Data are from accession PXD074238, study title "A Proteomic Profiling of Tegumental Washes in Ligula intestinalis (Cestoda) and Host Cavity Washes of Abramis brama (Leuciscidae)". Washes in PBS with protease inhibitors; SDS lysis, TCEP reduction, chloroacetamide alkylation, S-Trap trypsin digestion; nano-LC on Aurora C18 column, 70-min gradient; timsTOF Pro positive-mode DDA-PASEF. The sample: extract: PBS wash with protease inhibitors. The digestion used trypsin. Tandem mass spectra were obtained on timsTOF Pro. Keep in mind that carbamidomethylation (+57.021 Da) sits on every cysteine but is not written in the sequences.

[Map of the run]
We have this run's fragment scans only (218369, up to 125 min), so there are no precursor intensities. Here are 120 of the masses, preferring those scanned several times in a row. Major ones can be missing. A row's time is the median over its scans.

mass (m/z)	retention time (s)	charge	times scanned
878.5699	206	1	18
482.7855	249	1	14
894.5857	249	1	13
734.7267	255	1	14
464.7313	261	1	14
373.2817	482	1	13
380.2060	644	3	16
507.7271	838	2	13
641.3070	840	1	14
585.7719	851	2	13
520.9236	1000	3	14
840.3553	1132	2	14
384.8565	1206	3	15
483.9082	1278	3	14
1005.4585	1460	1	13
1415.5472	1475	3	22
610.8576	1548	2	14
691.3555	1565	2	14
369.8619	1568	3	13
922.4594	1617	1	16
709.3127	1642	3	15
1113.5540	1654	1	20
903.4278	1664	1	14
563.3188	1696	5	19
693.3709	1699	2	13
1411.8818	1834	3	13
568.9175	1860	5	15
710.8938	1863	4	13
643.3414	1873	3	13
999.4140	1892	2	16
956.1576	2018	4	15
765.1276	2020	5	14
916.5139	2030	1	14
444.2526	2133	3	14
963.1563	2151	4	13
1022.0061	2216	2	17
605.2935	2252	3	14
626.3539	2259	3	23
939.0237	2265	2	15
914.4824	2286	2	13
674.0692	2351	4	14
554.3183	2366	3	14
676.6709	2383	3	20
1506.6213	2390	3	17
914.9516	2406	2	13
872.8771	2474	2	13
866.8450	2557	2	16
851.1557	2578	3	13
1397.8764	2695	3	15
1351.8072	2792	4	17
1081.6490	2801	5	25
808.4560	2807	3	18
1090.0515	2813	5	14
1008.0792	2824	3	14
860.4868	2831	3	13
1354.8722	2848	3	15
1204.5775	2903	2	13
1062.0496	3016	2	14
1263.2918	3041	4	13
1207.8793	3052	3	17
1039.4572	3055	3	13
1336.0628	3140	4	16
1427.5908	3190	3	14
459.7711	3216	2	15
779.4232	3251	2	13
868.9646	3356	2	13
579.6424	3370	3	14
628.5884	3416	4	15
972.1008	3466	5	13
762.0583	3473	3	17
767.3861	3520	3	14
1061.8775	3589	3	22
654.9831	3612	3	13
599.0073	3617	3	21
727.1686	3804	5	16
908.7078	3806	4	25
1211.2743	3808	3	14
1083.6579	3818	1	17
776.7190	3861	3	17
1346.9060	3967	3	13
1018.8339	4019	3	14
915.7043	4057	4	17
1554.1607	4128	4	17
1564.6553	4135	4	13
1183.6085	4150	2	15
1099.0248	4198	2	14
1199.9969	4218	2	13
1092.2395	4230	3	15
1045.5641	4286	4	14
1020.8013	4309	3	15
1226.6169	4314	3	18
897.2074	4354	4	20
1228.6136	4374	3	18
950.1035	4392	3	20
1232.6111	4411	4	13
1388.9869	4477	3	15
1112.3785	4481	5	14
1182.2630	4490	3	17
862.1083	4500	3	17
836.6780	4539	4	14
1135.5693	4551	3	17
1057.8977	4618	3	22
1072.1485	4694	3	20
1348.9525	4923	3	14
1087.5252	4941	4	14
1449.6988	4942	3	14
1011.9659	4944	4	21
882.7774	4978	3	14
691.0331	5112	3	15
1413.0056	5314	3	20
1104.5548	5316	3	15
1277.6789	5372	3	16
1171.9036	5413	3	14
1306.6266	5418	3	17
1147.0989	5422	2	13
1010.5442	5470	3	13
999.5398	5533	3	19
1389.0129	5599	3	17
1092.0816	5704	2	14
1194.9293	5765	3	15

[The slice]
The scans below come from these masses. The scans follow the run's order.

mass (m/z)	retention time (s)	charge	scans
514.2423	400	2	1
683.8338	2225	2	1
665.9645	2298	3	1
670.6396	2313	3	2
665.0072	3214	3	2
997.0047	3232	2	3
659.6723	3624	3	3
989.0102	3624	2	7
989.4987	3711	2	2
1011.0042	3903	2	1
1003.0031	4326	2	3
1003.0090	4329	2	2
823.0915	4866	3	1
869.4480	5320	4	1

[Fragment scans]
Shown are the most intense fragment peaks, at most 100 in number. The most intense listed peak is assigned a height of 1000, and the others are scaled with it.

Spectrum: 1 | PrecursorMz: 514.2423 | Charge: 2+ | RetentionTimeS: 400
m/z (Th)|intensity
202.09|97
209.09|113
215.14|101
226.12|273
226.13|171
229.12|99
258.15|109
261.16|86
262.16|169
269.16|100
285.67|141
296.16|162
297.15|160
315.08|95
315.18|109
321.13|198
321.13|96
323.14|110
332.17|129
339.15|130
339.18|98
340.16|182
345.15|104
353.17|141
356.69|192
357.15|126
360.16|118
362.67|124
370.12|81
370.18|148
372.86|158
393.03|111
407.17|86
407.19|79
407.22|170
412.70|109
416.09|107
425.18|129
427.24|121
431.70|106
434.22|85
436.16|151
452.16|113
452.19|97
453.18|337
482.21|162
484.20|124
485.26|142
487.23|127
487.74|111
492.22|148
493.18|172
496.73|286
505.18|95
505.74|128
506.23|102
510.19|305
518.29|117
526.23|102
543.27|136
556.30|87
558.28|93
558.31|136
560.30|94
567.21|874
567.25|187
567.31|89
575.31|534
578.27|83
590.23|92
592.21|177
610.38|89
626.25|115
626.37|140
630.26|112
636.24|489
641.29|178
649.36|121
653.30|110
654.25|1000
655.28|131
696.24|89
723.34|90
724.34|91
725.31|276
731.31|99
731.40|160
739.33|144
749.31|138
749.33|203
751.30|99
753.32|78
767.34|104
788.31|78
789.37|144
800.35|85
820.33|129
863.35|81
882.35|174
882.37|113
Likeliest peptide: [+27.9949]-EGTHGGSLNK
Assignment confidence: medium, 80%
Peaks accounted for: y5 518.29, y6 +G 575.31, y7++ +H 356.69, y8++ +T 407.22, b4 453.18, b5 +G 510.19, b6 +G 567.21, b7 +S 654.25, b8 +L 767.34, y6-NH3 558.28, b7-H2O 636.24, b8-H2O 749.31, b9-H2O 863.35, a4 425.18, a7 626.25, p-NH3++ 505.74, int(GSL) 258.15

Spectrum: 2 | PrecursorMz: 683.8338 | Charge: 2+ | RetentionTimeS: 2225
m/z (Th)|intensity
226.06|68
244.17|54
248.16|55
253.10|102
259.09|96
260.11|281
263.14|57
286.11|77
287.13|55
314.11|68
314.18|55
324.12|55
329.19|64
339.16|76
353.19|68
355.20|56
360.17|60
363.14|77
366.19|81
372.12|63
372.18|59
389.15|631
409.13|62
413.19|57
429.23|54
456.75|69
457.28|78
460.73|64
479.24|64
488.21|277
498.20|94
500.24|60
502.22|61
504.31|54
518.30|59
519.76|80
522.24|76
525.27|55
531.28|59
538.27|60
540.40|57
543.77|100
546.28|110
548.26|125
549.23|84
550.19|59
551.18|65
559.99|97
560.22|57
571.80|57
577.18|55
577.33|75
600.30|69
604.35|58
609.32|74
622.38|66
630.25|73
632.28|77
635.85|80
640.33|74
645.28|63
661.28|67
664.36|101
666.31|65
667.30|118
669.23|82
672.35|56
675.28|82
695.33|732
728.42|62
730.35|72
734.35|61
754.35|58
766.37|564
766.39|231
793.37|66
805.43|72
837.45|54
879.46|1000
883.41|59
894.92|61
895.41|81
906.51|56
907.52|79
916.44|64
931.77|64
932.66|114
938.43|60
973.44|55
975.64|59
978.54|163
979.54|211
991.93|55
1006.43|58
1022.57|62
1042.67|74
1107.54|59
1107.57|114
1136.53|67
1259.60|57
Likeliest peptide: MQEVLAGQDFTK
Assignment confidence: high, 99%
Peaks accounted for: y2 +TK 248.16, y6 695.33, y7 +A 766.37, y8 +L 879.46, y9 +V 978.54, y10 +E 1107.57, b2 +MQ 260.11, b3 +E 389.15, b4 +V 488.21, b6 +LA 672.35, y6-H2O++ 339.16, y11-H2O++ 609.32, b3-NH3 372.12

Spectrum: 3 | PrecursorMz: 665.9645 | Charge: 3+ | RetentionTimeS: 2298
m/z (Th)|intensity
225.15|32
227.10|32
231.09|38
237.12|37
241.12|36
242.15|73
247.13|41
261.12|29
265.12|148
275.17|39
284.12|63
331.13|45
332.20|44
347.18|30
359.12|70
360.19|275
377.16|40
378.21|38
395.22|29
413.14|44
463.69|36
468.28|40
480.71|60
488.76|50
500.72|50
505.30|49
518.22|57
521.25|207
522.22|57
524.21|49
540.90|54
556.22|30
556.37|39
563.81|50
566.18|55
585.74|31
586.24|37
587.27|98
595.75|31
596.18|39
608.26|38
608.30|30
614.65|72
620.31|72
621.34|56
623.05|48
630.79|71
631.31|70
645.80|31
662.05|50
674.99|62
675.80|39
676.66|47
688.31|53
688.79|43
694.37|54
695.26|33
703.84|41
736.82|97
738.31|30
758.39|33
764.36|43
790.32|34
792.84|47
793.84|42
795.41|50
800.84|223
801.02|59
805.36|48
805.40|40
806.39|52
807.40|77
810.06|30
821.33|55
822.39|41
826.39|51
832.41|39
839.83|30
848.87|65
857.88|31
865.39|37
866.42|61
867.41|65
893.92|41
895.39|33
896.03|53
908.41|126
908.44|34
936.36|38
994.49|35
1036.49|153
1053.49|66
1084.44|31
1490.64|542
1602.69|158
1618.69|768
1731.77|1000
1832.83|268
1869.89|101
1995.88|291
Likeliest peptide: YTIQDDSHTEWVSCVR
Assignment confidence: high, 99%
Peaks accounted for: y4 521.25, y5 +V 620.31, y6 +W 806.39, y8 +TE 1036.49, y9++ +H 587.27, y10++ +S 630.79, y11++ +D 688.31, y12 +D 1490.64, y13 +Q 1618.69, y14 +I 1731.77, y15 +T 1832.83, b2 +YT 265.12, b8++ 480.71, b10++ +TE 595.75, b11++ +W 688.79, b12++ +V 738.31, y12-H2O++ 736.82, y13-H2O++ 800.84, y14-NH3++ 857.88, y15-NH3++ 908.41, b3-H2O 360.19, b9-H2O++ 522.22, a2 237.12, p 1995.88

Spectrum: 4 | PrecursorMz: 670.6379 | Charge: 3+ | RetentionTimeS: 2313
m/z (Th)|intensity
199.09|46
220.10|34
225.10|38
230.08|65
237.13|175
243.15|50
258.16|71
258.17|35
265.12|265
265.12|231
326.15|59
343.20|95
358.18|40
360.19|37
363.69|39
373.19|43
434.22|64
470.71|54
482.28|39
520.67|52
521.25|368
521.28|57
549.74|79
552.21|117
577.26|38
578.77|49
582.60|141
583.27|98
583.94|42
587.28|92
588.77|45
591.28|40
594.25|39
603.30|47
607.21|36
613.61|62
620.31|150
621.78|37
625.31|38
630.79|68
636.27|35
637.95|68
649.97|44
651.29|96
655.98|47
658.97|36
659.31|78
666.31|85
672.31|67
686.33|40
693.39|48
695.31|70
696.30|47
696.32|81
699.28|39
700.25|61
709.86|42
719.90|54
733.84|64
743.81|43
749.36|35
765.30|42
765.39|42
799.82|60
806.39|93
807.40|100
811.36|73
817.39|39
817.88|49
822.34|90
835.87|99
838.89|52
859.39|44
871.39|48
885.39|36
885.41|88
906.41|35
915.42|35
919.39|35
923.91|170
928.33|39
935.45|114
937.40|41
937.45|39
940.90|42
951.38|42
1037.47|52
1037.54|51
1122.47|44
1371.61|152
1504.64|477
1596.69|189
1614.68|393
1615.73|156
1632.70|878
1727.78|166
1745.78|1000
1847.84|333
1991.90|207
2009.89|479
Likeliest peptide: no peptide assigned

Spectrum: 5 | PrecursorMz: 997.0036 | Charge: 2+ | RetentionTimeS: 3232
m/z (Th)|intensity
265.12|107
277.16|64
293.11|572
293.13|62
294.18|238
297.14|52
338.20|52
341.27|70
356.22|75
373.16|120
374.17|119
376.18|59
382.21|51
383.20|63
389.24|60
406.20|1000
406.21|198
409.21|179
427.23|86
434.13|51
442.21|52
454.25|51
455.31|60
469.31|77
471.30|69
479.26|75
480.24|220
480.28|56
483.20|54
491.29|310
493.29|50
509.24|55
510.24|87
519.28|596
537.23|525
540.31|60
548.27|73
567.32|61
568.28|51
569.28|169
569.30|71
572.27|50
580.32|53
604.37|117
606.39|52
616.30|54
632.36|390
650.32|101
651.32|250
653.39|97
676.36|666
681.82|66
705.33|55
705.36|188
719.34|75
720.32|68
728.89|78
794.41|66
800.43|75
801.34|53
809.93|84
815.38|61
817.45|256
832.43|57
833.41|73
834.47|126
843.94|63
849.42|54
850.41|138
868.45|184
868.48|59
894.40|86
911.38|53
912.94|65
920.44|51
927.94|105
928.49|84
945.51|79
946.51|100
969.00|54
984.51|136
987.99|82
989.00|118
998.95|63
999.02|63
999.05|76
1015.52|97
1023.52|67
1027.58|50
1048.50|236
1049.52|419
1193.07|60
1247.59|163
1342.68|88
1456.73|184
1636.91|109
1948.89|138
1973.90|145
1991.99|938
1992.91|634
Likeliest peptide: YELLINAQPM[+15.9949]QPVADFK
Assignment confidence: high, 99%
Peaks accounted for: y2 +FK 294.18, y3 +D 409.21, y4 +A 480.24, y6 +PV 676.36, y9 +PM[+15.9949]Q 1048.50, y11 +AQ 1247.59, y14++ +LIN 794.41, b2 +YE 293.11, b3 +L 406.20, b4 +L 519.28, b5 +I 632.36, b7 +NA 817.45, b8 +Q 945.51, y2-NH3 277.16, y13-H2O 1456.73, y15-CH4SO 1636.91, b7-NH3 800.43, b8-NH3 928.49, a2 265.12, p-H2O++ 987.99, int(ELL) 356.22, int(QPM[+15.9949]) 373.16, int(INAQ) 427.23, int(PM[+15.9949]QPV) 569.28

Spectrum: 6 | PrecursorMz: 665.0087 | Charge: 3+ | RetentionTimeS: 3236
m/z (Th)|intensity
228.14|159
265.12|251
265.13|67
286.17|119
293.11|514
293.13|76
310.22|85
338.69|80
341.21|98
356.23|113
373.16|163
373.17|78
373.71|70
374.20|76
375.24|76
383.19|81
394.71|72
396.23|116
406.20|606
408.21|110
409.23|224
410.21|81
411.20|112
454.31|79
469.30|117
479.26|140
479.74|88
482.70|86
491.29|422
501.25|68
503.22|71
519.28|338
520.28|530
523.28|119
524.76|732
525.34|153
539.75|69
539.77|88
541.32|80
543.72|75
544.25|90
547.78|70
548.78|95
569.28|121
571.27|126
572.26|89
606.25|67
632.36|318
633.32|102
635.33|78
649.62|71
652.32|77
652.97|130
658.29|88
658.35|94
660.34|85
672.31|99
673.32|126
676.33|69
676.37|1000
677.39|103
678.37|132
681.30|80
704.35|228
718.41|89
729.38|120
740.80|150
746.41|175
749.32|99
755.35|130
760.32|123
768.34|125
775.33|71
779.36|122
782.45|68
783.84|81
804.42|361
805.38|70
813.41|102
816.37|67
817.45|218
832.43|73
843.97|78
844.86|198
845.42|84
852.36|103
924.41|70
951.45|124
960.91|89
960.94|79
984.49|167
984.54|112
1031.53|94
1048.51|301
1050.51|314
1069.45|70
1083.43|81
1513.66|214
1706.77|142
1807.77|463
Same neutral mass as scan 5, in a different charge state and at about the same time. Shared peaks include that scan's b2, b3, b4, b5, b7, y6 and y9.
Likeliest peptide: YELLINAQPM[+15.9949]QPVADFK
Assignment confidence: high, 99%
Peaks accounted for: y6 676.37, y6++ 338.69, y7 +Q 804.42, y8 +M[+15.9949] 951.45, y9 +P 1048.51, y9++ 524.76, b2 +YE 293.11, b3 +L 406.20, b4 +L 519.28, b5 +I 632.36, b6 +N 746.41, b7 +A 817.45, y6-H2O 658.35, b6-NH3 729.38, a2 265.12, a4 491.29, a6 718.41, int(QPM[+15.9949]) 373.16, int(PVAD) 383.19, int(ELLI) 469.30, int(PM[+15.9949]QPV) 569.28

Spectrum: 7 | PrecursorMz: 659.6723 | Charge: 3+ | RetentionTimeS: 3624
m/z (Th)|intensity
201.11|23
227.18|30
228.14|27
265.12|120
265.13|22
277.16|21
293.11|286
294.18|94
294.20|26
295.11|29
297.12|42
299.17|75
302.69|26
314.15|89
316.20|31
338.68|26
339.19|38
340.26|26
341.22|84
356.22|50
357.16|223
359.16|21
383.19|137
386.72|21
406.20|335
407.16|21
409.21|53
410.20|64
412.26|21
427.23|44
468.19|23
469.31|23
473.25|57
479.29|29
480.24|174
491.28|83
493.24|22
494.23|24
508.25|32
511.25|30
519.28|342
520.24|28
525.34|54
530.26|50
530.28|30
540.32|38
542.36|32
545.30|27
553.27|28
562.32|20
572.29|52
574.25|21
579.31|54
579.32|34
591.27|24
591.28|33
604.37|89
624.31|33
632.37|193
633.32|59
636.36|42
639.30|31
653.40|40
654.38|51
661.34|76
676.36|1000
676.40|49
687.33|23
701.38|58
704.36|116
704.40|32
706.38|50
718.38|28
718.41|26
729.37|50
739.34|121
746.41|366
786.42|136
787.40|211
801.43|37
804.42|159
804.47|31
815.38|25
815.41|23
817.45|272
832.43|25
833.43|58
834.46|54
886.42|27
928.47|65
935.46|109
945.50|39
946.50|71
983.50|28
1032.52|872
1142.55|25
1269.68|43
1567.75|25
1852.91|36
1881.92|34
Against scan 5, the neutral mass is about 16.00 Da lighter. Recurring here: that scan's b4, b5, b7, b8, y2, y3, y4 and y6. Moved by the same mass, divided by the ion's charge: scan 5's y9 to 1032.52, y14++ to 786.42.
Likeliest peptide: YELLINAQPMQPVADFK
Assignment confidence: high, 99%
Peaks accounted for: y2 +FK 294.18, y3 +D 409.21, y4 +A 480.24, y5 +V 579.31, y6 +P 676.36, y6++ 338.68, y7 +Q 804.42, y8 +M 935.46, y9 +P 1032.52, y14++ 786.42, b2 +YE 293.11, b3 +L 406.20, b4 +L 519.28, b5 +I 632.37, b6 +N 746.41, b7 +A 817.45, b8 +Q 945.50, y7-NH3 787.40, y9-NH3++ 508.25, b6-NH3 729.37, b8-NH3 928.47, a2 265.12, a4 491.28, a5 604.37, a6 718.41, int(LL) 227.18, int(IN) 228.14, int(INA) 299.17, int(NAQ) 314.15, int(LIN) 341.22, int(ELL) 356.22, int(QPM) 357.16, int(PVAD) 383.19, int(INAQ) 427.23, int(PVADF) 530.26, int(PMQPVA) 624.31

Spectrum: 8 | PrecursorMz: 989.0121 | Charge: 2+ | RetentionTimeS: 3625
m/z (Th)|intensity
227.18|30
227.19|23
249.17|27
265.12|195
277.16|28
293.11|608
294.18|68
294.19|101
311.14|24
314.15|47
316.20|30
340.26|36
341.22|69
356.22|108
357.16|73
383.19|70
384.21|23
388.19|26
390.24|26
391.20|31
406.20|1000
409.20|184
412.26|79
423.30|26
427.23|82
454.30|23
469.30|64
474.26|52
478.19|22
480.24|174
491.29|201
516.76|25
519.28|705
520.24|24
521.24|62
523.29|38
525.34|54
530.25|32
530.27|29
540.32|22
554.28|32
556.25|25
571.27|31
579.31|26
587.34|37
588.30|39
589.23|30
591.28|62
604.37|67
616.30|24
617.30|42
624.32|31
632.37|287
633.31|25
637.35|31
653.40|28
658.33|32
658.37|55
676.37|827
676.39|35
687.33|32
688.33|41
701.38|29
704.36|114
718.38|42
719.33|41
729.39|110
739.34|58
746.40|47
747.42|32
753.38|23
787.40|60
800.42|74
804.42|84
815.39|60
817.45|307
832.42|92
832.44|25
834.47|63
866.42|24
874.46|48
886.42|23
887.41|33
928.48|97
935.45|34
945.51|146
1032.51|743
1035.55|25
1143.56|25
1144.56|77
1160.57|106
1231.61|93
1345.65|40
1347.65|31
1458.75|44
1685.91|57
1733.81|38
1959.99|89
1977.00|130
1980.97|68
Same neutral mass as scan 7, in a different charge state and at about the same time. The peaks in common include scan 7's y2, y3, y4, y5, y6, y7, y8 and y9.
Likeliest peptide: YELLINAQPMQPVADFK
Assignment confidence: high, 99%
Peaks accounted for: y2 +FK 294.18, y3 +D 409.20, y4 +A 480.24, y5 +V 579.31, y6 +P 676.37, y7 +Q 804.42, y8 +M 935.45, y9 +P 1032.51, y9++ 516.76, y10 +Q 1160.57, y11 +A 1231.61, y11++ 616.30, y12 +N 1345.65, y13 +I 1458.75, b2 +YE 293.11, b3 +L 406.20, b4 +L 519.28, b5 +I 632.37, b6 +N 746.40, b7 +A 817.45, b8 +Q 945.51, y2-NH3 277.16, y3-H2O 391.20, y6-H2O 658.37, y7-NH3 787.40, y10-NH3 1143.56, b3-H2O 388.19, b6-NH3 729.39, b7-NH3 800.42, b8-NH3 928.48, a2 265.12, a4 491.29, a5 604.37, p 1977.00, int(NAQ) 314.15, int(LIN) 341.22, int(QPM) 357.16, int(PVAD) 383.19, int(LINA) 412.26, int(INAQ) 427.23, int(LLIN) 454.30, int(ELLI) 469.30

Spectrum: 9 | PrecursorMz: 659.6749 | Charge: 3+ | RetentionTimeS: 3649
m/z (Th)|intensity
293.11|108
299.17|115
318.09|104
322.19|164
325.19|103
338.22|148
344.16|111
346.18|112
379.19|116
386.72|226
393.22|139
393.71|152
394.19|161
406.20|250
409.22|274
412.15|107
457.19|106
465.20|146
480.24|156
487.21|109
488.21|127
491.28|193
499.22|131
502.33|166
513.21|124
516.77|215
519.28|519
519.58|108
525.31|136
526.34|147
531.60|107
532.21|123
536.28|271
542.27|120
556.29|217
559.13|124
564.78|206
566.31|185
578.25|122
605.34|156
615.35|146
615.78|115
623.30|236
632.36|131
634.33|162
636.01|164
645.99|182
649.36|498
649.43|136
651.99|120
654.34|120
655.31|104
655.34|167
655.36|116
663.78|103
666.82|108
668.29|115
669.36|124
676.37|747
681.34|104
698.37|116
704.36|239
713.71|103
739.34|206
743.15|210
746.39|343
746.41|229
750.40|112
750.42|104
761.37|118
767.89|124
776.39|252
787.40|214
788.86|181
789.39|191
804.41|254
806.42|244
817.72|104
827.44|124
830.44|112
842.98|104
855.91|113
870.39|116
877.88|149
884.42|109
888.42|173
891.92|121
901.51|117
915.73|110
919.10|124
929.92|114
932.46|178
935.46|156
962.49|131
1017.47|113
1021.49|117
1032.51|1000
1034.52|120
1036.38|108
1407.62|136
Same neutral mass as scan 8, at another charge and at about the same time. The peaks in common include scan 8's b4, b5, b6, y4, y6, y7, y8 and y9.
Likeliest peptide: YELLINAQPMQPVADFK
Assignment confidence: high, 99%
Peaks accounted for: y4 480.24, y6 +PV 676.37, y7 +Q 804.41, y8 +M 935.46, y9 +P 1032.51, b2 +YE 293.11, b3 +L 406.20, b4 +L 519.28, b5 +I 632.36, b6 +N 746.41, y7-NH3 787.40, y7-H2O++ 393.71, int(INA) 299.17

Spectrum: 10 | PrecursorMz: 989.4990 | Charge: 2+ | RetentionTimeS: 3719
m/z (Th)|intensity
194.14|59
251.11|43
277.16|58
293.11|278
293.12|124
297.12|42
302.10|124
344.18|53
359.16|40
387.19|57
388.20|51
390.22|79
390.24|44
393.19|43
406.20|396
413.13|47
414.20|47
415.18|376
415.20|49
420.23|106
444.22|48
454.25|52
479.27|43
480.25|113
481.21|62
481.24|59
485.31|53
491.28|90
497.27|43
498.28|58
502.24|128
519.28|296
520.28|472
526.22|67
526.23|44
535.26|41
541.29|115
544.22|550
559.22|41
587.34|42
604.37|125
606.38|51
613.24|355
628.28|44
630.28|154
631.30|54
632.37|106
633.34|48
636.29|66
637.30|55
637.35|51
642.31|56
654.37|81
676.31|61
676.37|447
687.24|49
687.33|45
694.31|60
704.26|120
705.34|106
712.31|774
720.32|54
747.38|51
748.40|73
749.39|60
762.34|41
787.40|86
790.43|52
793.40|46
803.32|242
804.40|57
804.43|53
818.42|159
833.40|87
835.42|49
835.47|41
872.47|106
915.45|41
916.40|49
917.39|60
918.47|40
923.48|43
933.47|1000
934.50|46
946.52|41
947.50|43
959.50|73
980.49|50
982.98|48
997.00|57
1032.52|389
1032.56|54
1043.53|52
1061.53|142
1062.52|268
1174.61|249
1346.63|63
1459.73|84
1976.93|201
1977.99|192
Compared with scan 8, the neutral mass is about 0.97 Da heavier. Recurring here: scan 8's b2, b3, b4, b5, y4, y6, y7 and y9. Shifted by that mass: that scan's b6 to 747.38, b7 to 818.42, y12 to 1346.63, y13 to 1459.73.
Likeliest peptide: YELLIN[+0.9840]AQPMQPVADFK
Assignment confidence: high, 98%
Peaks accounted for: y4 480.25, y6 +PV 676.37, y7 +Q 804.43, y9 +PM 1032.52, y12 +N[+0.9840]AQ 1346.63, y13 +I 1459.73, b2 +YE 293.11, b3 +L 406.20, b4 +L 519.28, b5 +I 632.37, b6 +N[+0.9840] 747.38, b7 +A 818.42, b9 +QP 1043.53, y7-NH3 787.40, a5 604.37, p-H2O++ 980.49, p 1977.99

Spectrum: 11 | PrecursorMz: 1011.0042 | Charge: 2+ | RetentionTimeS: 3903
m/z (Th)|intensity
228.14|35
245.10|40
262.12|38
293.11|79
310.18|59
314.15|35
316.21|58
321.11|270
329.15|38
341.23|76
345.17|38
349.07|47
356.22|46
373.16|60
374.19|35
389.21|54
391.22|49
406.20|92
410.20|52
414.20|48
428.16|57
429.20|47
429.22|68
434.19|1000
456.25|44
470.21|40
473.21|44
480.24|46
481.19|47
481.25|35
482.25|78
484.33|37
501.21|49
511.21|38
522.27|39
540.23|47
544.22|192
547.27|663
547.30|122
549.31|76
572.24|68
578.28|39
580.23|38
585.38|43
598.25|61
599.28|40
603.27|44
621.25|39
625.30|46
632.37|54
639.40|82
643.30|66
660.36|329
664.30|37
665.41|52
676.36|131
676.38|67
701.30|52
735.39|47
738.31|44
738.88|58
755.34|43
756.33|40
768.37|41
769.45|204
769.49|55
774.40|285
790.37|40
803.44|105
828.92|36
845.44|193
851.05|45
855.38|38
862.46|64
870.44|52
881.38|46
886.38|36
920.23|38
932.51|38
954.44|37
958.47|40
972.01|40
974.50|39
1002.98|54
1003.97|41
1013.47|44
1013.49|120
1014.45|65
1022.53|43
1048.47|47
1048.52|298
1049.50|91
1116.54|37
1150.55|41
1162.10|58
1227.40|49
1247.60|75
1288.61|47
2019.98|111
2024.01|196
Relative to scan 6, the neutral mass is about 27.99 Da heavier. Shared peaks include scan 6's y6 and y9. Shifted by that mass: scan 6's b2 to 321.11, b3 to 434.19, b4 to 547.27, b5 to 660.36, b6 to 774.40.
Likeliest peptide: [+27.9949]-YELLINAQPM[+15.9949]QPVADFK
Assignment confidence: medium, 80%
Next best: [+27.9949]-YELLINAQP[+15.9949]MQPVADFK - very low, 5%
Fragments explained for the leading candidate: y4 480.24, y6 +PV 676.36, y9 +PM[+15.9949]Q 1048.52, y11 +AQ 1247.60, b2 +[+27.9949]-YE 321.11, b3 +L 434.19, b4 +L 547.27, b5 +I 660.36, b6 +N 774.40, b7 +A 845.44, a2 293.11, a3 406.20, int(NAQ) 314.15, int(ELL) 356.22, int(QPM[+15.9949]Q) 501.21

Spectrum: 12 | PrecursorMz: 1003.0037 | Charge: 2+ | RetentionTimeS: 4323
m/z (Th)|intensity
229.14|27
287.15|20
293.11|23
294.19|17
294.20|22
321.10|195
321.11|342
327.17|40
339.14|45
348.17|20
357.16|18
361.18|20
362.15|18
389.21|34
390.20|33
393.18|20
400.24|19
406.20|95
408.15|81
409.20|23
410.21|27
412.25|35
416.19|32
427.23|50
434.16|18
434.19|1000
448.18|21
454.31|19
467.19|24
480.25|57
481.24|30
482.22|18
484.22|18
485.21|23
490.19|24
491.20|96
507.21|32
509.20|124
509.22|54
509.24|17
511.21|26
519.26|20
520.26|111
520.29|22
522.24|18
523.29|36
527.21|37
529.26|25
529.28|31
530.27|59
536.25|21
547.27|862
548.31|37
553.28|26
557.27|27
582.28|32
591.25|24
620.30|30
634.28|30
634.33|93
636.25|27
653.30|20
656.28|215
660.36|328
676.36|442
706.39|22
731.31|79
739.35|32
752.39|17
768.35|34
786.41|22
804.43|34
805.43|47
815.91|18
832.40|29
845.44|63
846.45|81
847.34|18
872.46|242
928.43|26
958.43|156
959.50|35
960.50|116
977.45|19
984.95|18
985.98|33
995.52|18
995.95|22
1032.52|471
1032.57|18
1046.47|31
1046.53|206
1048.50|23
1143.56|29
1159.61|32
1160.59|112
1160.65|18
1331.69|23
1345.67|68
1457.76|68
Against scan 8, the neutral mass is about 27.98 Da heavier. Shared peaks include that scan's y2, y3, y4, y6, y7, y9, y10 and y12. Shifted by that mass: scan 8's b4 to 547.27, b5 to 660.36, b7 to 845.44.
Likeliest peptide: [+27.9949]-YELLINAQPMQPVADFK
Assignment confidence: fairly high, 90%
Peaks accounted for: y2 +FK 294.19, y3 +D 409.20, y4 +A 480.25, y6 +PV 676.36, y7 +Q 804.43, y9 +PM 1032.52, y10 +Q 1160.59, y12 +NA 1345.67, y14++ +LI 786.41, b2 +[+27.9949]-YE 321.11, b3 +L 434.19, b4 +L 547.27, b5 +I 660.36, b7 +NA 845.44, y10-NH3 1143.56, b3-H2O 416.19, b4-H2O 529.26, a2 293.11, a3 406.20, int(QPM) 357.16, int(LINA) 412.25, int(INAQ) 427.23, int(LLIN) 454.31, int(PMQPV) 553.28

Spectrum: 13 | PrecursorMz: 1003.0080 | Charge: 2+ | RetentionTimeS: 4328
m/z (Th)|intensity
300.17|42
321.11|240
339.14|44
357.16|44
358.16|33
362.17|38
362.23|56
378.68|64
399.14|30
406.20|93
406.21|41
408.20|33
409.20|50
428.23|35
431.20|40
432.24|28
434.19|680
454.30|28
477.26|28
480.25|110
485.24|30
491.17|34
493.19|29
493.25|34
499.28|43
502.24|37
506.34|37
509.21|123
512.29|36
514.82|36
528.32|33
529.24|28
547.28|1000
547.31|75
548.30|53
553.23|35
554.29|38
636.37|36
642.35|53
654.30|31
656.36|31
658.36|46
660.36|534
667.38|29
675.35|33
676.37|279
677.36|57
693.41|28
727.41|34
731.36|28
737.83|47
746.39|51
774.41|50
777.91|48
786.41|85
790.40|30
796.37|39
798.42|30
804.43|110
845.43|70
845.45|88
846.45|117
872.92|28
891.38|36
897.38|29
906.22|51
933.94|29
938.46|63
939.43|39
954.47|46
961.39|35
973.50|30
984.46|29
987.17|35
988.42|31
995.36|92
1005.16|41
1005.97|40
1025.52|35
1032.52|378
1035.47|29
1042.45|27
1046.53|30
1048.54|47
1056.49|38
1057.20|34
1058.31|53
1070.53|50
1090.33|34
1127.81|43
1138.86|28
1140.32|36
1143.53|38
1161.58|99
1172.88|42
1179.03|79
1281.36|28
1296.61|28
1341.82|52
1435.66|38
Same precursor as scan 12 and at about the same time. The peaks in common include scan 12's b4, b5, b7, y4, y6, y7, y9 and y14++.
Likeliest peptide: [+27.9949]-YELLINAQPMQPVADFK
Assignment confidence: fairly high, 90%
Peaks accounted for: y4 480.25, y6 +PV 676.37, y7 +Q 804.43, y9 +PM 1032.52, y14++ 786.41, b2 +[+27.9949]-YE 321.11, b3 +L 434.19, b4 +L 547.28, b5 +I 660.36, b6 +N 774.41, b7 +A 845.45, b8 +Q 973.50, y6-H2O 658.36, y10-NH3 1143.53, y14-NH3++ 777.91, b5-H2O 642.35, a3 406.20, int(QPM) 357.16, int(LLIN) 454.30

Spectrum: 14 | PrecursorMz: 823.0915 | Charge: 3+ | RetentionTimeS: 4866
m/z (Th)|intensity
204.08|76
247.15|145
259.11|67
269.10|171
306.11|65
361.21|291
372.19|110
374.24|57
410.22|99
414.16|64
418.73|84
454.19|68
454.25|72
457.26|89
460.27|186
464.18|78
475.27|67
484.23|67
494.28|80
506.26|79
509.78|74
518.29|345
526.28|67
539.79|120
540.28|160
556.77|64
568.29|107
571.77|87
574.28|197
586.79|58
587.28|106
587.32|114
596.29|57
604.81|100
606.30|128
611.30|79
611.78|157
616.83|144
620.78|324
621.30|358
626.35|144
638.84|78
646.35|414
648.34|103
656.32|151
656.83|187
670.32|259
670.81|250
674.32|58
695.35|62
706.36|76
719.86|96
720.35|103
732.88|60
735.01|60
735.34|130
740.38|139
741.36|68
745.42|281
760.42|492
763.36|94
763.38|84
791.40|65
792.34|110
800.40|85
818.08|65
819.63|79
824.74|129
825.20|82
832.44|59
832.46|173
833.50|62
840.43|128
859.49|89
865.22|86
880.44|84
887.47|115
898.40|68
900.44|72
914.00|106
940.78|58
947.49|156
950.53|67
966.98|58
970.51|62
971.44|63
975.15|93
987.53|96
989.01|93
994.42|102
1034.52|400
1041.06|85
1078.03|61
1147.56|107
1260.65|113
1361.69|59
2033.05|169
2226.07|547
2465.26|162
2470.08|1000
Likeliest peptide: FQLHVPNLEELCQVLESGLNK
Assignment confidence: high, 99%
Peaks accounted for: y3 +LNK 374.24, y5 +SG 518.29, y7 +LE 760.42, y8 +V 859.49, y9 +Q 987.53, y9++ 494.28, y10 +C 1147.56, y10++ 574.28, y11 +L 1260.65, y12++ +E 695.35, b4 526.28, b7++ +VPN 418.73, b8++ +L 475.27, b9++ +E 539.79, y9-NH3 970.51, b2-NH3 259.11, b3-NH3 372.19, b7-NH3++ 410.22, b16-NH3++ 966.98

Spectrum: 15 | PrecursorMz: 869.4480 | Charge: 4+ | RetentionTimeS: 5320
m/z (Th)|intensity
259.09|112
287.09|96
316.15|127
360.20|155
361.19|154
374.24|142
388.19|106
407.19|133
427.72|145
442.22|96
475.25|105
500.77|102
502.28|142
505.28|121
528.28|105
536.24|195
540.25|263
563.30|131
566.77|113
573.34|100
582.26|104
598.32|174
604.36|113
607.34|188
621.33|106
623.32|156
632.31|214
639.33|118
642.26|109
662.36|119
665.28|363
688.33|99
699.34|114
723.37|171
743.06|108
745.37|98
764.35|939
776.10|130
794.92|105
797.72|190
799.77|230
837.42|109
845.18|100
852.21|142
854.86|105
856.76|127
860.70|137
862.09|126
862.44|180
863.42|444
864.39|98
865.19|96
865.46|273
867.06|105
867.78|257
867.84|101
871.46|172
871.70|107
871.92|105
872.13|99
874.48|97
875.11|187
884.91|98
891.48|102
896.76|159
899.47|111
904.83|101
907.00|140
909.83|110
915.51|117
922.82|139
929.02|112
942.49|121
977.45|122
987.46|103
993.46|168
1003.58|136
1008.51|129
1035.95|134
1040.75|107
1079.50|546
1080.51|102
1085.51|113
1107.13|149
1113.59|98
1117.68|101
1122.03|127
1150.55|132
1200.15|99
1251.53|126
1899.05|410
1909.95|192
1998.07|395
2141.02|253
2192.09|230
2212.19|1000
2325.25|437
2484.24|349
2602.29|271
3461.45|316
Likeliest peptide: GGLTPDHVLLLPIGHYQSVVDLASEVVEEMEK
Assignment confidence: fairly high, 90%
Peaks accounted for: y3 +MEK 407.19, y4 +E 536.24, y5 +E 665.28, y6 +V 764.35, y7 +V 863.42, y9 +SE 1079.50, y9++ 540.25, y10 +A 1150.55, y11++ +L 632.31, y23+++ 862.44, b10++ 502.28, b12++ +LP 607.34, b18 1899.05, b19 +V 1998.07, b21 +VD 2212.19, b22 +L 2325.25, b25+++ +ASE 871.46, y10-H2O++ 566.77, y11-H2O++ 623.32, p-NH3++++ 865.19, int(SEV) 316.15

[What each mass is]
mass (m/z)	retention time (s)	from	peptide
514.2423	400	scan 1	[+27.9949]-EGTHGGSLNK (uncertain)
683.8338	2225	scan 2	MQEVLAGQDFTK
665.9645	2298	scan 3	YTIQDDSHTEWVSCVR
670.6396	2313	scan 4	unknown
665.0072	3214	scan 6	YELLINAQPM[+15.9949]QPVADFK
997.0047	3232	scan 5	YELLINAQPM[+15.9949]QPVADFK
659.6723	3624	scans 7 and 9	YELLINAQPMQPVADFK
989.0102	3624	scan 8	YELLINAQPMQPVADFK
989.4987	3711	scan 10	YELLIN[+0.9840]AQPMQPVADFK
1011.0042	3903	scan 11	[+27.9949]-YELLINAQPM[+15.9949]QPVADFK (site uncertain)
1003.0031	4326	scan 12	[+27.9949]-YELLINAQPMQPVADFK
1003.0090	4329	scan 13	[+27.9949]-YELLINAQPMQPVADFK
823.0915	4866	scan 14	FQLHVPNLEELCQVLESGLNK
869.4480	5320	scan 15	GGLTPDHVLLLPIGHYQSVVDLASEVVEEMEK